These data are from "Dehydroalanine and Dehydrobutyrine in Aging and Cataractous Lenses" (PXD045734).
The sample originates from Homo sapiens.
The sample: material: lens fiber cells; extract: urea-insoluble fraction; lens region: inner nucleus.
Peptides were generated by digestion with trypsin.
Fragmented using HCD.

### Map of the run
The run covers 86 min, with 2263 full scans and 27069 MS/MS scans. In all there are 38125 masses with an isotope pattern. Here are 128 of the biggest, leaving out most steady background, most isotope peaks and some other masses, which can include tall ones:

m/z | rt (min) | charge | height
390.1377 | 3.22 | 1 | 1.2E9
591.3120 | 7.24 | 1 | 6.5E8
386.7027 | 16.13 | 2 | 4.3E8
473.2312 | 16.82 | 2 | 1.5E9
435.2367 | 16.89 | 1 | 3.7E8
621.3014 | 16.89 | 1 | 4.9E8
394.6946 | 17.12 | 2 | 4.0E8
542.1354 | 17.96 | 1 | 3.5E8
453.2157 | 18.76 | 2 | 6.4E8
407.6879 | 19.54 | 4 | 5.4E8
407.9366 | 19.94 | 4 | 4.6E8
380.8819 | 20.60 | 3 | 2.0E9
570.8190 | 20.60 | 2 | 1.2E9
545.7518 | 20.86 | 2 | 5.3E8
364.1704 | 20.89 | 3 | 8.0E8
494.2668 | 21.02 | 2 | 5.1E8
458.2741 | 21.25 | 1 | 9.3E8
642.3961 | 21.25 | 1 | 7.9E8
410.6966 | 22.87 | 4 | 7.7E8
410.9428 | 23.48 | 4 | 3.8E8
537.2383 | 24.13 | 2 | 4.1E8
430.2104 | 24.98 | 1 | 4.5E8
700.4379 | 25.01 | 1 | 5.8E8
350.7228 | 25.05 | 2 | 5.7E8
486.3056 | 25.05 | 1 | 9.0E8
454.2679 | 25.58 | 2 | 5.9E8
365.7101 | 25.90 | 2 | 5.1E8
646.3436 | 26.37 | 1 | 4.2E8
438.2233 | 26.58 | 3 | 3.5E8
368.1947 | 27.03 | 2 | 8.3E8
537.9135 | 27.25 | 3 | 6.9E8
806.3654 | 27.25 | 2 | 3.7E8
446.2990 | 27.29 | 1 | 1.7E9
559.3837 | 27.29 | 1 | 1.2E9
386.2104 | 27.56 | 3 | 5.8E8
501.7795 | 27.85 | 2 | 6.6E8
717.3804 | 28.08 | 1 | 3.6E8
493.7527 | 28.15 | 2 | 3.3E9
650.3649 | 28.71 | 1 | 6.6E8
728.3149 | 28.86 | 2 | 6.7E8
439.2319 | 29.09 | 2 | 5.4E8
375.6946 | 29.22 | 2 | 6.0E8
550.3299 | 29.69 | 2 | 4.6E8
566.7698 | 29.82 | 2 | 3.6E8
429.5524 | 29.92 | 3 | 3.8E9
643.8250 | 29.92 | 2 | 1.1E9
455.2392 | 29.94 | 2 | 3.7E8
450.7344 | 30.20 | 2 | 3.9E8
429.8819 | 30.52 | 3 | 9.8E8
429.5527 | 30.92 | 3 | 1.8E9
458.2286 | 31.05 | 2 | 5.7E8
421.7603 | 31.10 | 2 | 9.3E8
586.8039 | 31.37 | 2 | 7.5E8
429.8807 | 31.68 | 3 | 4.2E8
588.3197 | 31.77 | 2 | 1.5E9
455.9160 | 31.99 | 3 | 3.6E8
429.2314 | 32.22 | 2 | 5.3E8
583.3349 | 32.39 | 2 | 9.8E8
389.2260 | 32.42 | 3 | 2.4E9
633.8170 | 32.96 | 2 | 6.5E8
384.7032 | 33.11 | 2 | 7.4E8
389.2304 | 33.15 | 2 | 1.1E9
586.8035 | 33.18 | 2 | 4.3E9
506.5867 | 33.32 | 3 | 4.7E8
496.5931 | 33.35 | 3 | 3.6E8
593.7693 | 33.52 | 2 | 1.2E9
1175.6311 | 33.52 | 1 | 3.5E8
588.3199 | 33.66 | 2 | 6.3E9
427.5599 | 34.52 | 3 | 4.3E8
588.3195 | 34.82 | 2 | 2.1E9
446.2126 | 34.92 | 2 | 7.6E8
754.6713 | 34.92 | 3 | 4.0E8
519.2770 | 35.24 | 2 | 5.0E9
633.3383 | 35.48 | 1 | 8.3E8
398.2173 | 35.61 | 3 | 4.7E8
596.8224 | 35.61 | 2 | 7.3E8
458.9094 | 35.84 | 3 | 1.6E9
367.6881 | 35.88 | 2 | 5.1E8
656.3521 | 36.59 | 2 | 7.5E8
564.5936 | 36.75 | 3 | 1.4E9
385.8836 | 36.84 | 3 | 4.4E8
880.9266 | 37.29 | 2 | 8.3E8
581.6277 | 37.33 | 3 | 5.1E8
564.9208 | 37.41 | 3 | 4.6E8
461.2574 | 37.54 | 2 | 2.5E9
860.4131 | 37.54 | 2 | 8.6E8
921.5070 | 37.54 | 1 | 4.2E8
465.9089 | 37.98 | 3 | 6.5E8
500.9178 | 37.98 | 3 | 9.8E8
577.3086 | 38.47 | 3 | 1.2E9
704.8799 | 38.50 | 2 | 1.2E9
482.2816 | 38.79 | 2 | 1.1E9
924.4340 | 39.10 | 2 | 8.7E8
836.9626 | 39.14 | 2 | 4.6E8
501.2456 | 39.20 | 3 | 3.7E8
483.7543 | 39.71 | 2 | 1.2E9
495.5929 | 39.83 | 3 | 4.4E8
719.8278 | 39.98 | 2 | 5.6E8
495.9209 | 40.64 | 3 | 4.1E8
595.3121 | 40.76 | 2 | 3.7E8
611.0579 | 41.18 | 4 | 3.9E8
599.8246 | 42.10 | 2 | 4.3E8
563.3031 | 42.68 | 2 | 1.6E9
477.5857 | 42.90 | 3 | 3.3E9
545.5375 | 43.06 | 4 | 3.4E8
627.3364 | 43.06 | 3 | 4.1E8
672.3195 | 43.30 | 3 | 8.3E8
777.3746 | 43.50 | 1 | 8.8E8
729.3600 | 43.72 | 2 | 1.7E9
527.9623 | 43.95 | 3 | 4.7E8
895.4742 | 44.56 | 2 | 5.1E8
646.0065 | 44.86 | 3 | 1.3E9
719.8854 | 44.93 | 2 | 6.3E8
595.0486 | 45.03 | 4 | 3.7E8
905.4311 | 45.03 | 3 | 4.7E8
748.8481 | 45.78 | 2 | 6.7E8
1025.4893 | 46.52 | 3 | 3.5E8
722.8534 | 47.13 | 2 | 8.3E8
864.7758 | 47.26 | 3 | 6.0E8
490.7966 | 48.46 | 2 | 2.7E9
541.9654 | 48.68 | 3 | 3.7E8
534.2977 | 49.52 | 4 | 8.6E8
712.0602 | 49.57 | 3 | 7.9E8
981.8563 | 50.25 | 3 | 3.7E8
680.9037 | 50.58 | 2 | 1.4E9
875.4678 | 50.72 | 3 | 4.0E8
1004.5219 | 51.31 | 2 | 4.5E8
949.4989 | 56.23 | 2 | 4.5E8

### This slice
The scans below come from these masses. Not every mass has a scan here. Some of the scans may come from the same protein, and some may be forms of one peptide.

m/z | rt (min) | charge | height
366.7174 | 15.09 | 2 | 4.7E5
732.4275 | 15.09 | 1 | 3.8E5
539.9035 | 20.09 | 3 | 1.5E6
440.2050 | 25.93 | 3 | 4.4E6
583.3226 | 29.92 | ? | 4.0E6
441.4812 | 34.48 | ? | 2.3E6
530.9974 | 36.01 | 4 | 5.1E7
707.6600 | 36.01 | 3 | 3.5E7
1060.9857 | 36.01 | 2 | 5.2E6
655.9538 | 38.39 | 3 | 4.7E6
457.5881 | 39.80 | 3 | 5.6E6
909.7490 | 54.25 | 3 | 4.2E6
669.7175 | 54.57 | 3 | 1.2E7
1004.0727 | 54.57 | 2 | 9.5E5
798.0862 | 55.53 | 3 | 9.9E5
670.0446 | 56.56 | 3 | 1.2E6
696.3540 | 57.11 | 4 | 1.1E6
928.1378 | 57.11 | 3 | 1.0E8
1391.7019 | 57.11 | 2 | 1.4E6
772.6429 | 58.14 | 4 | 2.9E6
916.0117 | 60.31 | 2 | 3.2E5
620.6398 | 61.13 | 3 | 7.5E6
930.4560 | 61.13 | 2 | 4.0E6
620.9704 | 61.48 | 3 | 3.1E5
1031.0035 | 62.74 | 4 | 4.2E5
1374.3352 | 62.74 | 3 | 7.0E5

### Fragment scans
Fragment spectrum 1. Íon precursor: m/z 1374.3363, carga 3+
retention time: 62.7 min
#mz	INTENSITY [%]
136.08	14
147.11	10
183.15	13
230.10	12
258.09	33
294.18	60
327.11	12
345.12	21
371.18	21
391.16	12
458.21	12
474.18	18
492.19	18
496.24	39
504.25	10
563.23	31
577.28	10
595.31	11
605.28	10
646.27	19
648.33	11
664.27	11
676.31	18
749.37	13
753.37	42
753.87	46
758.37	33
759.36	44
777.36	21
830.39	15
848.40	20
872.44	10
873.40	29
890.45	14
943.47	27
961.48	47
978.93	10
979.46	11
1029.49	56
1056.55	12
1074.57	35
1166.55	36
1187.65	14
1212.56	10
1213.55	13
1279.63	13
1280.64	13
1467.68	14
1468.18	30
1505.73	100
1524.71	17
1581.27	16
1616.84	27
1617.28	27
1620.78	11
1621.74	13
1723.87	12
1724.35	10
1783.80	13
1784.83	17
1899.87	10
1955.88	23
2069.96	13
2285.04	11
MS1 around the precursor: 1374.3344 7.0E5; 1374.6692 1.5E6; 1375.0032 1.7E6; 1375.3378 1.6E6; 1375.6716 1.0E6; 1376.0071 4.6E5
Candidates: {"LPC(cam)SFATLALLGSYTIQSELGDYDPELHGVDYVSDFK": "99%"}
From: Protein 4.1 (EPB41, P11171)
Ion assignments:
y1	147.11
y2	294.18
y4	496.24
y5	595.31
y6	758.37
y7	873.40
y9	1029.49
y10	1166.55
y11	1279.63
y13	1505.73
y13(2+)	753.37
y14	1620.78
y15	1783.80
y17	1955.88
y20	2285.04
y26(2+)	1467.68
b3	371.18
b4	458.21
b5	605.28
b6	676.31
b7	777.36
b8	890.45
b9	961.48
b10	1074.57
b11	1187.65
b7-H2O	759.36
b8-H2O	872.44
b9-H2O	943.47
b10-H2O	1056.55
a2	183.15
a5	577.28
a7	749.37
int PC(cam)-CO	230.10
int PC(cam)	258.09
int PC(cam)S-H2O	327.11
int PC(cam)S	345.12
int PC(cam)SF	492.19
int PC(cam)SFA	563.23
immonium Y	136.08
y13(2+)+i	753.87
y11+i	1280.64
y26(2+)+i	1468.18

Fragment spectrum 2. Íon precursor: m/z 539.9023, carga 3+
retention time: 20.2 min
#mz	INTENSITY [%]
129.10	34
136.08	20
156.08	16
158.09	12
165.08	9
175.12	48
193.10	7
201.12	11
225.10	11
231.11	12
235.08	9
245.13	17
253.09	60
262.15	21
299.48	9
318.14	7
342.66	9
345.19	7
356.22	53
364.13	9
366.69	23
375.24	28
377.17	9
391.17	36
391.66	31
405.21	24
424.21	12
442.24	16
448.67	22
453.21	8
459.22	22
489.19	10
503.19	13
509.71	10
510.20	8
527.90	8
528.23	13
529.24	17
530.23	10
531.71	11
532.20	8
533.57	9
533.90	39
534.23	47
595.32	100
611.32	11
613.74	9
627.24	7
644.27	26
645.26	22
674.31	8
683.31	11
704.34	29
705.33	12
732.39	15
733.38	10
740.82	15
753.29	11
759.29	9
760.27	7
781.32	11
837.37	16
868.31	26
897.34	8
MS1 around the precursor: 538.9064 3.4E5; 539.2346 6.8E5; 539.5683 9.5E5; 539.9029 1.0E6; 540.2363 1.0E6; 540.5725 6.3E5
Candidates: no reliable match

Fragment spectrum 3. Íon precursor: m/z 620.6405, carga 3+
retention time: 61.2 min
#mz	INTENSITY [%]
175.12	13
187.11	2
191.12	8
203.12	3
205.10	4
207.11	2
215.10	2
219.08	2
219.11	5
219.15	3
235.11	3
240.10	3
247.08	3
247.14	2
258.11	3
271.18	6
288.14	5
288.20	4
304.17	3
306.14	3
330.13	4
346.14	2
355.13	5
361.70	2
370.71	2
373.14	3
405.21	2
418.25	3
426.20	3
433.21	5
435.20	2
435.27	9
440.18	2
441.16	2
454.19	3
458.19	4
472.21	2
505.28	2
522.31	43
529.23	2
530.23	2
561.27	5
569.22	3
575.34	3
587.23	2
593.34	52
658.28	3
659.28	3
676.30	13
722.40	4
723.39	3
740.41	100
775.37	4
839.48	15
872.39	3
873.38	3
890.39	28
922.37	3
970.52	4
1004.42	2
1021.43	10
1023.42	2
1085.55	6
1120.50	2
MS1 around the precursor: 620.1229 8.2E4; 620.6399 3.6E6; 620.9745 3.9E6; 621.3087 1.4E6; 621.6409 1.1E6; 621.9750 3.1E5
Candidates: {"FGVEQDVDMVFASFIR": "99%"}
From: Pyruvate kinase PKM (PKM, P14618)
Ion assignments:
y1	175.12
y2	288.20
y3	435.27
y4	522.31
y5	593.34
y6	740.41
y6(2+)	370.71
y7	839.48
y8	970.52
y9	1085.55
b2	205.10
b3	304.17
b4	433.21
b5	561.27
b6	676.30
b7	775.37
b8	890.39
b9	1021.43
b10	1120.50
y2-NH3	271.18
y3-NH3	418.25
y4-NH3	505.28
y5-H2O	575.34
y6-H2O	722.40
y6-NH3	723.39
y6-H2O(2+)	361.70
b6-H2O	658.28
b8-H2O	872.39
a4	405.21
int DV-CO	187.11
int FA-CO	191.12
int SF-CO	207.11
int DV	215.10
int DM-CO	219.08
int FA	219.11
int VF-CO	219.15
int SF	235.11
int EQ-H2O	240.10
int DM	247.08
int VF	247.14
int EQ	258.11
int FAS-H2O	288.14
int FAS	306.14
int DVD	330.13
int VDM	346.14
int EQD-H2O	355.13
int EQD	373.14
int QDVD	458.19
int VEQD	472.21

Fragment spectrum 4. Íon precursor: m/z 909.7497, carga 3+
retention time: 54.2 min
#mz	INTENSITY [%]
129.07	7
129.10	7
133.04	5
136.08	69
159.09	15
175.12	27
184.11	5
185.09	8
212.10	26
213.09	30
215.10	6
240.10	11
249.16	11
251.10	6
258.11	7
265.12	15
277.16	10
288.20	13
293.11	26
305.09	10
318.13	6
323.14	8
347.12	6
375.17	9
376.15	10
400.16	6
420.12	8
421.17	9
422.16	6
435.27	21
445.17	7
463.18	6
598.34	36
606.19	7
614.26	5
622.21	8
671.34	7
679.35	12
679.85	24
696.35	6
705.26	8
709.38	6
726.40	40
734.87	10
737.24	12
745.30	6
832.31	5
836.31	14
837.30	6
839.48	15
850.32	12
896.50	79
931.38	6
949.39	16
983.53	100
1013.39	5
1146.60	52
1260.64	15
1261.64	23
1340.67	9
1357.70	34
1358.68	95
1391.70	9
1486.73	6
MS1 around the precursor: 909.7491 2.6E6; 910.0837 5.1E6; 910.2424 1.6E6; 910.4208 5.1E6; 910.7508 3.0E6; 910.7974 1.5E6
Candidates: {"VDSGC(cam)WMLYEQPN(deam)YSGLQYFLR": "55%", "VDSGC(cam)WMLYEQ(deam)PNYSGLQYFLR": "40%"}
From: Gamma-crystallin D (CRYGD, P07320)
Ion assignments (first sequence):
y1	175.12
y2	288.20
y3	435.27
y4	598.34
y5	726.40
y6	839.48
y7	896.50
y8	983.53
y9	1146.60
y10	1261.64
y11	1358.68
y11(2+)	679.85
y12	1486.73
b2	215.10
b6	705.26
b7	836.31
b8	949.39
y11-H2O	1340.67
y12-H2O(2+)	734.87
b8-H2O	931.38
int PN(deam)-CO	185.09
int PN(deam)	213.09
int EQ-H2O	240.10
int LY-CO	249.16
int YS	251.10
int EQ	258.11
int YE-CO	265.12
int LY	277.16
int YE	293.11
int SGC(cam)	305.09
int WM	318.13
int C(cam)W	347.12
int DSGC(cam)	420.12
int YEQ	421.17
int PN(deam)YS	463.18
immonium C(cam)	133.04
immonium Y	136.08
immonium W	159.09

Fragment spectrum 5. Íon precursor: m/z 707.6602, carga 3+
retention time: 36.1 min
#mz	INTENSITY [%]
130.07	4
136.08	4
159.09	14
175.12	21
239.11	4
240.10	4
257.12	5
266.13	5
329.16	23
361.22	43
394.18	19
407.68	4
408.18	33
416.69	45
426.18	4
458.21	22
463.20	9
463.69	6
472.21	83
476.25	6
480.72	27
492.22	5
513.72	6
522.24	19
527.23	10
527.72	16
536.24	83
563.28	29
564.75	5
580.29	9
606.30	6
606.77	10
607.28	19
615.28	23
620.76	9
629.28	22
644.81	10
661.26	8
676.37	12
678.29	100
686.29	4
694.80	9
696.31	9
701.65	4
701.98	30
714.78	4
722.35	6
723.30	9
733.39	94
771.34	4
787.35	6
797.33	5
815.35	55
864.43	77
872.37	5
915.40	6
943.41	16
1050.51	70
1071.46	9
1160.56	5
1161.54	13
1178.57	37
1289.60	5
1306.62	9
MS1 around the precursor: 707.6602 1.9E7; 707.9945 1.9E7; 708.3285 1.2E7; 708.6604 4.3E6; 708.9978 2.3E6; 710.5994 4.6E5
Candidates: {"RGDYADHQQWMGLSDSVR": "99%"}
From: Gamma-crystallin D (CRYGD, P07320)
Ion assignments:
y1	175.12
y3	361.22
y4	476.25
y5	563.28
y6	676.37
y7	733.39
y8	864.43
y9	1050.51
y10	1178.57
y11	1306.62
y12(2+)	722.35
b3	329.16
b4	492.22
b6	678.29
b7	815.35
b7(2+)	408.18
b8	943.41
b8(2+)	472.21
b9	1071.46
b9(2+)	536.24
b10(2+)	629.28
b11(2+)	694.80
b12(2+)	723.30
y10-H2O	1160.56
y10-NH3	1161.54
y11-NH3	1289.60
y11-H2O(2+)	644.81
b6-NH3	661.26
b7-H2O	797.33
b8-H2O(2+)	463.20
b8-NH3(2+)	463.69
b9-H2O(2+)	527.23
b9-NH3(2+)	527.72
b10-NH3(2+)	620.76
b15-NH3(2+)	872.37
b16-H2O(2+)	915.40
a7	787.35
prec-H2O(3+)	701.65
prec-NH3(3+)	701.98
int QQ	257.12
int HQ	266.13
immonium Y	136.08
immonium W	159.09

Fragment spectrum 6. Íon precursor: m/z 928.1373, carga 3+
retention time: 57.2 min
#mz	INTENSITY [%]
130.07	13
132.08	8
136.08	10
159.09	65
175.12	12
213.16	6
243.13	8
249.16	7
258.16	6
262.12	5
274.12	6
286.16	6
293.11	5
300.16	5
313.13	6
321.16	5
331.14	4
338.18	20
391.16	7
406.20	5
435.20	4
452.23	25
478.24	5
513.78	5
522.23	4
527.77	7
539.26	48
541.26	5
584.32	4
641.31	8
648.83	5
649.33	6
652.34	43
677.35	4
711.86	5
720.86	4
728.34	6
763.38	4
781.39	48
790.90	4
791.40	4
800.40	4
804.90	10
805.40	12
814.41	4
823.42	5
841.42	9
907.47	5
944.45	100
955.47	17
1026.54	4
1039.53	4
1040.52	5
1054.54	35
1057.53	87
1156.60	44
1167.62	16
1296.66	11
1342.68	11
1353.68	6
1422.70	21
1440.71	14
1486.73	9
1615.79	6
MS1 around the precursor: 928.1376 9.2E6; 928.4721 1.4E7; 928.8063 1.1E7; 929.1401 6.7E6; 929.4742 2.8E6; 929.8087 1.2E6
Candidates: {"FNEIHSLNVLEGSWVLYELSNYR": "99%"}
From: Gamma-crystallin D (CRYGD, P07320)
Ion assignments:
y1	175.12
y2	338.18
y3	452.23
y4	539.26
y5	652.34
y6	781.39
y7	944.45
y8	1057.53
y9	1156.60
y10	1342.68
y12	1486.73
y13	1615.79
b2	262.12
b3	391.16
b5	641.31
b5(2+)	321.16
b6	728.34
b7	841.42
b8	955.47
b8(2+)	478.24
b9	1054.54
b9(2+)	527.77
b10	1167.62
b10(2+)	584.32
b11	1296.66
b11(2+)	648.83
b12	1353.68
b12(2+)	677.35
b13	1440.71
b13(2+)	720.86
y3-NH3	435.20
y4-NH3	522.23
y6-H2O	763.38
y8-H2O	1039.53
b7-H2O	823.42
b13-H2O	1422.70
b13-H2O(2+)	711.86
b14-H2O(2+)	804.90
a9	1026.54
int VL	213.16
int EI	243.13
int WV-CO	258.16
int SW	274.12
int WV	286.16
int YE	293.11
int LEG	300.16
int GSW-H2O	313.13
int GSW	331.14
int LYE	406.20
immonium Y	136.08
immonium W	159.09
b11(2+)+i	649.33
b14-H2O(2+)+i	805.40

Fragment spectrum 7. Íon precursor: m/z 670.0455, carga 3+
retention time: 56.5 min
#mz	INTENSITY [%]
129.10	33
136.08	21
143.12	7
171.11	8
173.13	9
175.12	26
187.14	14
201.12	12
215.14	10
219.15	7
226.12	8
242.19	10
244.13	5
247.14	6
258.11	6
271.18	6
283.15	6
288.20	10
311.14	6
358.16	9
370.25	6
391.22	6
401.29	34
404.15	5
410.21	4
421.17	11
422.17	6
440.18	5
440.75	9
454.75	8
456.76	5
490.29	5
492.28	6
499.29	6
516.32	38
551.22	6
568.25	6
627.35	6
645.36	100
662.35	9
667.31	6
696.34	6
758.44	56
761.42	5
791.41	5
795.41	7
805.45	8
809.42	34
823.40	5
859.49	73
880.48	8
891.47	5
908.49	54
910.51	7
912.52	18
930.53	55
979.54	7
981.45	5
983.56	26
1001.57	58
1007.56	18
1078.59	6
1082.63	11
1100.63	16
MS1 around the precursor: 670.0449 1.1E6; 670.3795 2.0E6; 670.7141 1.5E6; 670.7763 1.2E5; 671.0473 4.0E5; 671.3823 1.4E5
Candidates: {"LKQEYFVVAATLQ(deam)DIIR": "99%"}
From: Glycogen phosphorylase, brain form (PYGB, P11216) (or a close relative)
Ion assignments:
y1	175.12
y2	288.20
y3	401.29
y4	516.32
y5	645.36
y6	758.44
y7	859.49
y8	930.53
y9	1001.57
y10	1100.63
b2	242.19
b3	370.25
b4	499.29
b5	662.35
b6	809.42
b7	908.49
b7(2+)	454.75
b8	1007.56
b9	1078.59
y2-NH3	271.18
y5-H2O	627.35
y8-H2O	912.52
y8-H2O(2+)	456.76
y9-H2O	983.56
y9-H2O(2+)	492.28
y10-H2O	1082.63
b6-H2O	791.41
int VA-CO	143.12
int VA	171.11
int TL-CO	187.14
int TL	215.14
int FV-CO	219.15
int AAT-H2O	226.12
int AAT	244.13
int FV	247.14
int QE	258.11
int YF-CO	283.15
int YF	311.14
int LQ(deam)D	358.16
int YFV	410.21
int QEY	421.17
int EYF-H2O	422.17
int EYF	440.18
int QEYF	568.25
immonium Y	136.08

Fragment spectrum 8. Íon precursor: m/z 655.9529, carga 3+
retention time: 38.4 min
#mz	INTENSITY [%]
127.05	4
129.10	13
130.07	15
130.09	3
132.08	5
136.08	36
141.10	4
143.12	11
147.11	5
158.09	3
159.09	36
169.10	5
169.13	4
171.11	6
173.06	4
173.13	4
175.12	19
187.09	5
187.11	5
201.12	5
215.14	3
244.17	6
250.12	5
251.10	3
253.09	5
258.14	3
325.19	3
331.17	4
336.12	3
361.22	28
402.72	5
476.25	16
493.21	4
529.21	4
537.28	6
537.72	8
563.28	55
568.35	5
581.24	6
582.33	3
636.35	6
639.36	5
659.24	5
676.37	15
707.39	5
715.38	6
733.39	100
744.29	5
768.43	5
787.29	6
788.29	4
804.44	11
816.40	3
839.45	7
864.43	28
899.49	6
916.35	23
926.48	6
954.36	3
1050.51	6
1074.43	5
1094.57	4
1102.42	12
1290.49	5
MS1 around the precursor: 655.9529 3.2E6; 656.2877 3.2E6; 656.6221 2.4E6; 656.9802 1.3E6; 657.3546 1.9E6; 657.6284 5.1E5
Compared with scan 5, this peptide measures about 155.12 Da lighter. The peaks in common include that scan's y1, y3, y4, y5, y6, y7, y8 and y9. Moved by the same mass: that scan's b8 to 788.29 (b7 here), b9 to 916.35 (b8 here).
Candidates: {"GDYADHQ(deam)QWMGLSDSVR": "75%", "GDYADHQQ(deam)WMGLSDSVR": "25%"}
From: Gamma-crystallin D (CRYGD, P07320)
Ion assignments (first sequence):
y1	175.12
y3	361.22
y4	476.25
y5	563.28
y6	676.37
y7	733.39
y8	864.43
y9	1050.51
b2	173.06
b3	336.12
b6	659.24
b7	788.29
b8	916.35
b9	1102.42
b11	1290.49
y1-NH3	158.09
y7-H2O	715.38
a9	1074.43
int GL-CO	143.12
int SV-H2O	169.10
int GL	171.11
int LS-CO	173.13
int SV	187.11
int LS	201.12
int DH	253.09
int GLS	258.14
immonium Y	136.08
immonium W	159.09

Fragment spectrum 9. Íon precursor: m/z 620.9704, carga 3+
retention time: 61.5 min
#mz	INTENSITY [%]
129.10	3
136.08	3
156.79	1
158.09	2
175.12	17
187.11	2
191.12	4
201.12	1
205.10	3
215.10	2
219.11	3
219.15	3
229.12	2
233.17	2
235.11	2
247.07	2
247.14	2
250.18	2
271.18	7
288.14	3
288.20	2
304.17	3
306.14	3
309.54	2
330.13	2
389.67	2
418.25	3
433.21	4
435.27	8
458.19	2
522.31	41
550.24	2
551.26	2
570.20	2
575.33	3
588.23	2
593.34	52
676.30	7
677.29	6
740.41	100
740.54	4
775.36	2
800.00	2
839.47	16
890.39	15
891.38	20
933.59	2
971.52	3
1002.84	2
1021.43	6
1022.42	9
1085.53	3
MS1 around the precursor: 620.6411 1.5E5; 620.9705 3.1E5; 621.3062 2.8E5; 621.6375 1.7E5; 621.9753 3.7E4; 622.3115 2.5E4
Candidates: {"FGVEQDVDMVFASFIR via the M+1 peak": "70%", "FGVEQ(deam)DVDMVFASFIR": "10%"}
From: Pyruvate kinase PKM (PKM, P14618)
Ion assignments (first sequence):
y1	175.12
y2	288.20
y3	435.27
y4	522.31
y5	593.34
y6	740.41
y7	839.47
b2	205.10
b3	304.17
b4	433.21
b6	676.30
b7	775.36
b8	890.39
b9	1021.43
y1-NH3	158.09
y2-NH3	271.18
y3-NH3	418.25
y5-H2O	575.33
int DV-CO	187.11
int FA-CO	191.12
int VE-CO	201.12
int DV	215.10
int FA	219.11
int VF-CO	219.15
int VE	229.12
int SF	235.11
int DM	247.07
int VF	247.14
int FAS-H2O	288.14
int FAS	306.14
int DVD	330.13
int QDVD	458.19

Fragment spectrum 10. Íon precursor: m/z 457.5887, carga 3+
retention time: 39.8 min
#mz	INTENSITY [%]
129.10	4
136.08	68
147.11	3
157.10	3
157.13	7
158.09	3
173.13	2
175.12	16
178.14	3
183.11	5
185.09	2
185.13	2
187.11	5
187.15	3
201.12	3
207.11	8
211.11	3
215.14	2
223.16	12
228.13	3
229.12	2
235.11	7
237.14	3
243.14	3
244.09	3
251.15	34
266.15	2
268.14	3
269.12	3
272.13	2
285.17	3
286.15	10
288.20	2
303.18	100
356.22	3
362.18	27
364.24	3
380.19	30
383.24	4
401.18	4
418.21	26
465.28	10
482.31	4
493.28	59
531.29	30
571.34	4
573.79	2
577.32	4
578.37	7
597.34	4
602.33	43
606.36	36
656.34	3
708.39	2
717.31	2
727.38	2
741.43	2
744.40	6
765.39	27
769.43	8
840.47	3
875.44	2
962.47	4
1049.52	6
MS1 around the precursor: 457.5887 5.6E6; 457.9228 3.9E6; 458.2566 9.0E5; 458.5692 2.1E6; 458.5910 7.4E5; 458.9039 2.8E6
Candidates: {"HLEIIYAIN(deam)QR": "99%"}
From: Glycogen phosphorylase, brain form (PYGB, P11216)
Ion assignments:
y1	175.12
y2	303.18
y3	418.21
y4	531.29
y4(2+)	266.15
y5	602.33
y6	765.39
b2	251.15
b3	380.19
b4	493.28
b5	606.36
b6	769.43
b7	840.47
y1-NH3	158.09
y2-H2O	285.17
y2-NH3	286.15
y3-NH3	401.18
b3-H2O	362.18
a2	223.16
a4	465.28
a5	578.37
a6	741.43
int AI-CO	157.13
int AI	185.13
int IN(deam)-CO	201.12
int YA-CO	207.11
int LE-CO	215.14
int IN(deam)	229.12
int YA	235.11
int LE	243.14
int N(deam)Q	244.09
int LEI	356.22
immonium Y	136.08

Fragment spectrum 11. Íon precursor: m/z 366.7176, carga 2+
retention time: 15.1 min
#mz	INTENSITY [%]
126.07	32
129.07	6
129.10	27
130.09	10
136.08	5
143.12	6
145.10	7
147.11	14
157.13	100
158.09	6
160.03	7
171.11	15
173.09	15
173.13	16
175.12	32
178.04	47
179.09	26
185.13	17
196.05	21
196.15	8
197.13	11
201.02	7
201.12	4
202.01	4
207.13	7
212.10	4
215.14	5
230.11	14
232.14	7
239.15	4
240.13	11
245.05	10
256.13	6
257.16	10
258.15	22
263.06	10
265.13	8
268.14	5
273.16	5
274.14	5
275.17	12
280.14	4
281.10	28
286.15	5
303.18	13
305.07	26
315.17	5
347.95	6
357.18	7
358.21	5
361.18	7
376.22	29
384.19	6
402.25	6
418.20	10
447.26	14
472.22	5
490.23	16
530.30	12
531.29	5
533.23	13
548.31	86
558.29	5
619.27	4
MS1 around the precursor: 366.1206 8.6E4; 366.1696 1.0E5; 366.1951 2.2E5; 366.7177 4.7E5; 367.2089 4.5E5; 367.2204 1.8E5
Candidates: {"AITATQK": "99%"}
From: Glyceraldehyde-3-phosphate dehydrogenase (GAPDH, P04406)
Ion assignments:
y1	147.11
y2	275.17
y3	376.22
y4	447.26
y5	548.31
b2	185.13
y1-H2O	129.10
y1-NH3	130.09
y2-H2O	257.16
y2-NH3	258.15
y3-H2O	358.21
y5-H2O	530.30
a2	157.13
int TAT-H2O	256.13
int TAT	274.14

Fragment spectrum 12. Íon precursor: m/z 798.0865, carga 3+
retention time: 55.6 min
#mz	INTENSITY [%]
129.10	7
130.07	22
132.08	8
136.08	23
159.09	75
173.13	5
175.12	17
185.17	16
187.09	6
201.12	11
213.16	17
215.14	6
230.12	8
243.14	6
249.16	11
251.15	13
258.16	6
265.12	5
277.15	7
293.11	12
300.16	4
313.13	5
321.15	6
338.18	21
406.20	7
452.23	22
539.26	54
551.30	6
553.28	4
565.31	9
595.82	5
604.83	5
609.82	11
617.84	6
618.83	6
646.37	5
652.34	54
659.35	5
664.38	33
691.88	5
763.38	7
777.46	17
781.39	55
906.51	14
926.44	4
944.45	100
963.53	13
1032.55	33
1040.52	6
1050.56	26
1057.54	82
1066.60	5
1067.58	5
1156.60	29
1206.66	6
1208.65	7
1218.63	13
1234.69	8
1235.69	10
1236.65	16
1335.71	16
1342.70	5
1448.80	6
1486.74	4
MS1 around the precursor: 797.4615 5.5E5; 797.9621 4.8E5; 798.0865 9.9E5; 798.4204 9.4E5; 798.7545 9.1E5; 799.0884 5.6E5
Relative to scan 6, this peptide measures about 390.15 Da lighter. Recurring here: scan 6's y4, y5, y6, y7, y8, y9, y10 and y12. Shifted by that mass: that scan's b5 to 251.15 (b2 here), b6 to 338.18 (b3 here), b8 to 565.31 (b5 here), b9 to 664.38 (b6 here), b10 to 777.46 (b7 here).
Candidates: {"IHSLNVLEGSWVLYELSNYR": "99%"}
From: Gamma-crystallin D (CRYGD, P07320)
Ion assignments:
y1	175.12
y3	452.23
y4	539.26
y5	652.34
y6	781.39
y7	944.45
y8	1057.54
y9	1156.60
y10	1342.70
y12	1486.74
b2	251.15
b3	338.18
b5	565.31
b6	664.38
b7	777.46
b8	906.51
b9	963.53
b10	1050.56
b11	1236.65
b11(2+)	618.83
b12	1335.71
b13	1448.80
y2-NH3	321.15
y6-H2O	763.38
y7-H2O	926.44
b6-H2O	646.37
b10-H2O	1032.55
b11-H2O	1218.63
b11-H2O(2+)	609.82
b12-H2O(2+)	659.35
a11	1208.65
int SL-CO	173.13
int VL-CO	185.17
int SL	201.12
int VL	213.16
int LE-CO	215.14
int LE	243.14
int LY-CO	249.16
int YE-CO	265.12
int LY	277.15
int YE	293.11
int LEG	300.16
int LYE	406.20
immonium Y	136.08
immonium W	159.09

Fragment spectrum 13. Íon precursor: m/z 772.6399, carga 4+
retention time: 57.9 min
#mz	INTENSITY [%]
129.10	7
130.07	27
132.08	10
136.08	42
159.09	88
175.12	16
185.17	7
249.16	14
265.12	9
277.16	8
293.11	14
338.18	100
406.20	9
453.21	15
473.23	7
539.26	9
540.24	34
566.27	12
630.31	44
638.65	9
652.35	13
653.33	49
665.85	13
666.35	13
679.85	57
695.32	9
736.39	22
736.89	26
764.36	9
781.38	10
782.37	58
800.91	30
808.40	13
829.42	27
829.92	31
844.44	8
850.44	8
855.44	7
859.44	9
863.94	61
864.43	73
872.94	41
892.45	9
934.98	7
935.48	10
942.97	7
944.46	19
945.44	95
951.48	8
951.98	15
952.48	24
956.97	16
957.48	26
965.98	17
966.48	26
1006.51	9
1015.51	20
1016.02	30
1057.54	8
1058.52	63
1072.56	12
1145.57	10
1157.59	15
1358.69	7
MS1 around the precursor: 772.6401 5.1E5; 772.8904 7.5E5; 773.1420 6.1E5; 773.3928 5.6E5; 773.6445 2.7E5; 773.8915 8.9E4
Candidates: {"FRFN(deam)EIHSLNVLEGSWVLYELSN(deam)YR": "95%"}
From: Gamma-crystallin D (CRYGD, P07320)
Ion assignments:
y1	175.12
y2	338.18
y3	453.21
y4	540.24
y5	653.33
y6	782.37
y8	1058.52
y9	1157.59
b4	566.27
b5	695.32
b6	808.40
b7(2+)	473.23
b9	1145.57
b10(2+)	630.31
b11	1358.69
b11(2+)	679.85
b12(2+)	736.39
b13(2+)	800.91
b14(2+)	829.42
b15(2+)	872.94
b16(2+)	965.98
b17(2+)	1015.51
y6-H2O	764.36
b15-H2O(2+)	863.94
b15-NH3(2+)	864.43
b16-H2O(2+)	956.97
b17-H2O(2+)	1006.51
int LY-CO	249.16
int YE-CO	265.12
int LY	277.16
int YE	293.11
int LYE	406.20
immonium Y	136.08
immonium W	159.09
b12(2+)+i	736.89
b14(2+)+i	829.92
b16-H2O(2+)+i	957.48
b16(2+)+i	966.48
b17(2+)+i	1016.02

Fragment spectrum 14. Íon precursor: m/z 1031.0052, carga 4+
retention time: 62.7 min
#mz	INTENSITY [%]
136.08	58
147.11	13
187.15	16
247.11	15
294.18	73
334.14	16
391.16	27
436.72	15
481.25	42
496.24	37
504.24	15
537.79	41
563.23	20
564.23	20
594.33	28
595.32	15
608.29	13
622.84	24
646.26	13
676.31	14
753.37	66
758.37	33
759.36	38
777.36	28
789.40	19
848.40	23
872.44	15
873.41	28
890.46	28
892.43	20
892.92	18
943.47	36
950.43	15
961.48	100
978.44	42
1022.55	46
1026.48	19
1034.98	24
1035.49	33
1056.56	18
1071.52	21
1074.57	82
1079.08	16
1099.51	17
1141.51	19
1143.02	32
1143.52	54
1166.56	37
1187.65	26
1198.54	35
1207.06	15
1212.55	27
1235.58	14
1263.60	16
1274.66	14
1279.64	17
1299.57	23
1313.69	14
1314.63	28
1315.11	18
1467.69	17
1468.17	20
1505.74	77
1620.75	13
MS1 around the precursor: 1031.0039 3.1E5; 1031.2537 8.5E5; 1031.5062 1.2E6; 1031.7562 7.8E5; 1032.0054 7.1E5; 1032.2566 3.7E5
The same neutral mass as scan 1, at another charge and at about the same time. Shared peaks include that scan's y4, y6, y7, y10, y11, y13, y13(2+) and y14.
Candidates: {"LPC(cam)SFATLALLGSYTIQSELGDYDPELHGVDYVSDFK": "99%"}
From: Protein 4.1 (EPB41, P11171)
Ion assignments:
y1	147.11
y2	294.18
y4	496.24
y6	758.37
y7	873.41
y10	1166.56
y11	1279.64
y13	1505.74
y13(2+)	753.37
y14	1620.75
y17(2+)	978.44
y18(2+)	1034.98
y19(2+)	1099.51
y20(2+)	1143.02
y22(2+)	1263.60
b6	676.31
b7	777.36
b9	961.48
b10	1074.57
b11	1187.65
y21-NH3(2+)	1198.54
b7-H2O	759.36
b8-H2O	872.44
b9-H2O	943.47
b10-H2O	1056.56
b13-H2O	1313.69
int PC(cam)SFA	563.23
immonium Y	136.08
y18(2+)+i	1035.49
y20(2+)+i	1143.52
Further peaks fit a co-eluting peptide: YRLPSNVDQSALSC(cam)SLSADGM(ox)LTFC(cam)GPK, 3+, precursor 1030.82. Ions: y5 608.29, y9 1026.48, y10 1141.51, y11 1212.55, y12 1299.57

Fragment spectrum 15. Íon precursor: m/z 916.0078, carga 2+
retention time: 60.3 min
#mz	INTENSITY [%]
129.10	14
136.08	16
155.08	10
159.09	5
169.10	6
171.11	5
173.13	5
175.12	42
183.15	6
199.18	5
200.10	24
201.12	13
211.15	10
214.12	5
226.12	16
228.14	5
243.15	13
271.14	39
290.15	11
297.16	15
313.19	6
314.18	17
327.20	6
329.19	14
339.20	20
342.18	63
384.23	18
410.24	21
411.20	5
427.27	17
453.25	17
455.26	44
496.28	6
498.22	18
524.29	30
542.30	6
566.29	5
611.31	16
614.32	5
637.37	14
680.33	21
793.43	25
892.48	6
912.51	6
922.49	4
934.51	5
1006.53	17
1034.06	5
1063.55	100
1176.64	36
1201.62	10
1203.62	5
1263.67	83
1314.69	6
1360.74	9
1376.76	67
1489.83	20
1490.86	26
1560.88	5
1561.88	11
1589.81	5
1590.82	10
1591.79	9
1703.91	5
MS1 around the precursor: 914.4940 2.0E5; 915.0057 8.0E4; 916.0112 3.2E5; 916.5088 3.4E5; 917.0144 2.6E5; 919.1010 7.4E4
Candidates: {"GAAAAILSLGNVLNYLDR": "99%"}
From: Sphingosine-1-phosphate transporter SPNS2 (SPNS2, Q8IVW8)
Ion assignments:
y1	175.12
y2	290.15
y4	566.29
y5	680.33
y6	793.43
y7	892.48
y8	1006.53
y9	1063.55
y10	1176.64
y11	1263.67
y12	1376.76
y13	1489.83
y14	1560.88
b3	200.10
b4	271.14
b5	342.18
b6	455.26
b8-H2O	637.37
b11-NH3	922.49
a4	243.15
a5	314.18
a6	427.27
int LG	171.11
int LS-CO	173.13
int LS	201.12
int NV	214.12
int LN	228.14
int NVL	327.20
immonium Y	136.08

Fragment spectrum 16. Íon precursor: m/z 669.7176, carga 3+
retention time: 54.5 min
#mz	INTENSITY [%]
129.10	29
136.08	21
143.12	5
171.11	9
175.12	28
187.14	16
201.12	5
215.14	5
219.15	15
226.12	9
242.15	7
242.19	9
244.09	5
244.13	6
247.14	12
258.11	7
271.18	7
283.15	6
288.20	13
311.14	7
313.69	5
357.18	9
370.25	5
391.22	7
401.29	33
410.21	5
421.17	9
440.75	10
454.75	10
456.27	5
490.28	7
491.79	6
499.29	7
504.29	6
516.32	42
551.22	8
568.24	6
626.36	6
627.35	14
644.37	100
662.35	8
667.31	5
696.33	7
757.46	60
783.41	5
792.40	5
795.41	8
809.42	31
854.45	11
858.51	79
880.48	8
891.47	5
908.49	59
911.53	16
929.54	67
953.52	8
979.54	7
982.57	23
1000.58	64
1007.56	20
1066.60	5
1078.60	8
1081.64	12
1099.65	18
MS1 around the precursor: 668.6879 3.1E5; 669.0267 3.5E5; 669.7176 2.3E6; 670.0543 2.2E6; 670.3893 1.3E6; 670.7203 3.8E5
Relative to scan 7, the neutral mass is about 0.98 Da lighter. Shared peaks include scan 7's b7, b7(2+), b8, b9, y1, y2, y3 and y4. Moved by the same mass: scan 7's y5 to 644.37, y6 to 757.46, y7 to 858.51, y8 to 929.54, y9 to 1000.58.
Candidates: {"LKQEYFVVAATLQDIIR": "99%"}
From: Glycogen phosphorylase, brain form (PYGB, P11216) (or a close relative)
Ion assignments:
y1	175.12
y2	288.20
y3	401.29
y4	516.32
y5	644.37
y6	757.46
y7	858.51
y8	929.54
y9	1000.58
y10	1099.65
b2	242.19
b3	370.25
b4	499.29
b5	662.35
b6	809.42
b7	908.49
b7(2+)	454.75
b8	1007.56
b8(2+)	504.29
b9	1078.60
y2-NH3	271.18
y5-H2O	626.36
y5-NH3	627.35
y5-H2O(2+)	313.69
y8-H2O	911.53
y8-H2O(2+)	456.27
y9-H2O	982.57
y9-H2O(2+)	491.79
y10-H2O	1081.64
b6-NH3	792.40
int VA-CO	143.12
int VA	171.11
int TL-CO	187.14
int TL	215.14
int FV-CO	219.15
int AAT-H2O	226.12
int LQ	242.15
int QD	244.09
int AAT	244.13
int FV	247.14
int QE	258.11
int YF-CO	283.15
int YF	311.14
int LQD	357.18
int YFV	410.21
int QEY	421.17
int QEYF	568.24
immonium Y	136.08

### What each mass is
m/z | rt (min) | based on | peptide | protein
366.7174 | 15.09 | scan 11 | AITATQK | GAPDH
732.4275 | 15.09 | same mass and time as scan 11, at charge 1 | AITATQK | GAPDH
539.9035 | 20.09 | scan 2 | no label | -
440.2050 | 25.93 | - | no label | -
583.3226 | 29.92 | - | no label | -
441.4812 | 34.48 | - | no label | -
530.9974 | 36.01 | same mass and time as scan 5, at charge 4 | RGDYADHQQWMGLSDSVR | CRYGD
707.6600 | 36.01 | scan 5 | RGDYADHQQWMGLSDSVR | CRYGD
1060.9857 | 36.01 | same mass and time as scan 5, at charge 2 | RGDYADHQQWMGLSDSVR | CRYGD
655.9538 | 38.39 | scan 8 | GDYADHQ(deam)QWMGLSDSVR (site uncertain) | CRYGD
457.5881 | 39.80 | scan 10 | HLEIIYAIN(deam)QR | PYGB
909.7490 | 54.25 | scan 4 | VDSGC(cam)WMLYEQPN(deam)YSGLQYFLR (site uncertain) | CRYGD
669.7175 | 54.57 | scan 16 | LKQEYFVVAATLQDIIR | PYGB (or a close relative)
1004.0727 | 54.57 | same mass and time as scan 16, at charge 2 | LKQEYFVVAATLQDIIR | PYGB (or a close relative)
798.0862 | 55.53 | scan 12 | IHSLNVLEGSWVLYELSNYR | CRYGD
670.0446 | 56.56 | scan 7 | LKQEYFVVAATLQ(deam)DIIR | PYGB (or a close relative)
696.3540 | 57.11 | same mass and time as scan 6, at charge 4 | FNEIHSLNVLEGSWVLYELSNYR | CRYGD
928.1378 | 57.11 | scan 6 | FNEIHSLNVLEGSWVLYELSNYR | CRYGD
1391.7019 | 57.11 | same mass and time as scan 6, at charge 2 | FNEIHSLNVLEGSWVLYELSNYR | CRYGD
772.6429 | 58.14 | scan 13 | FRFN(deam)EIHSLNVLEGSWVLYELSN(deam)YR | CRYGD
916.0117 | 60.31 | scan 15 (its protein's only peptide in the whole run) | GAAAAILSLGNVLNYLDR | SPNS2 (rests on one peptide)
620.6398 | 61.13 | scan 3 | FGVEQDVDMVFASFIR | PKM
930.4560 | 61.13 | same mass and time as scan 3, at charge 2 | FGVEQDVDMVFASFIR | PKM
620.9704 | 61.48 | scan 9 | FGVEQDVDMVFASFIR via the M+1 peak (uncertain) | PKM
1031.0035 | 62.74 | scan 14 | LPC(cam)SFATLALLGSYTIQSELGDYDPELHGVDYVSDFK | EPB41
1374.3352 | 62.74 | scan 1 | LPC(cam)SFATLALLGSYTIQSELGDYDPELHGVDYVSDFK | EPB41

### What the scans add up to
- Scans 4, 5, 6, 8, 12 and 13: 6 peptides of Gamma-crystallin D (CRYGD, P07320). These scans cover residues 38-77 and 116-140 of its 174 residues.
- Scans 7, 10 and 16: 2 peptides of Glycogen phosphorylase, brain form (PYGB, P11216). These scans cover residues 294-310 and 400-410 of its 843 residues. 1 of the peptides could also come from a close relative.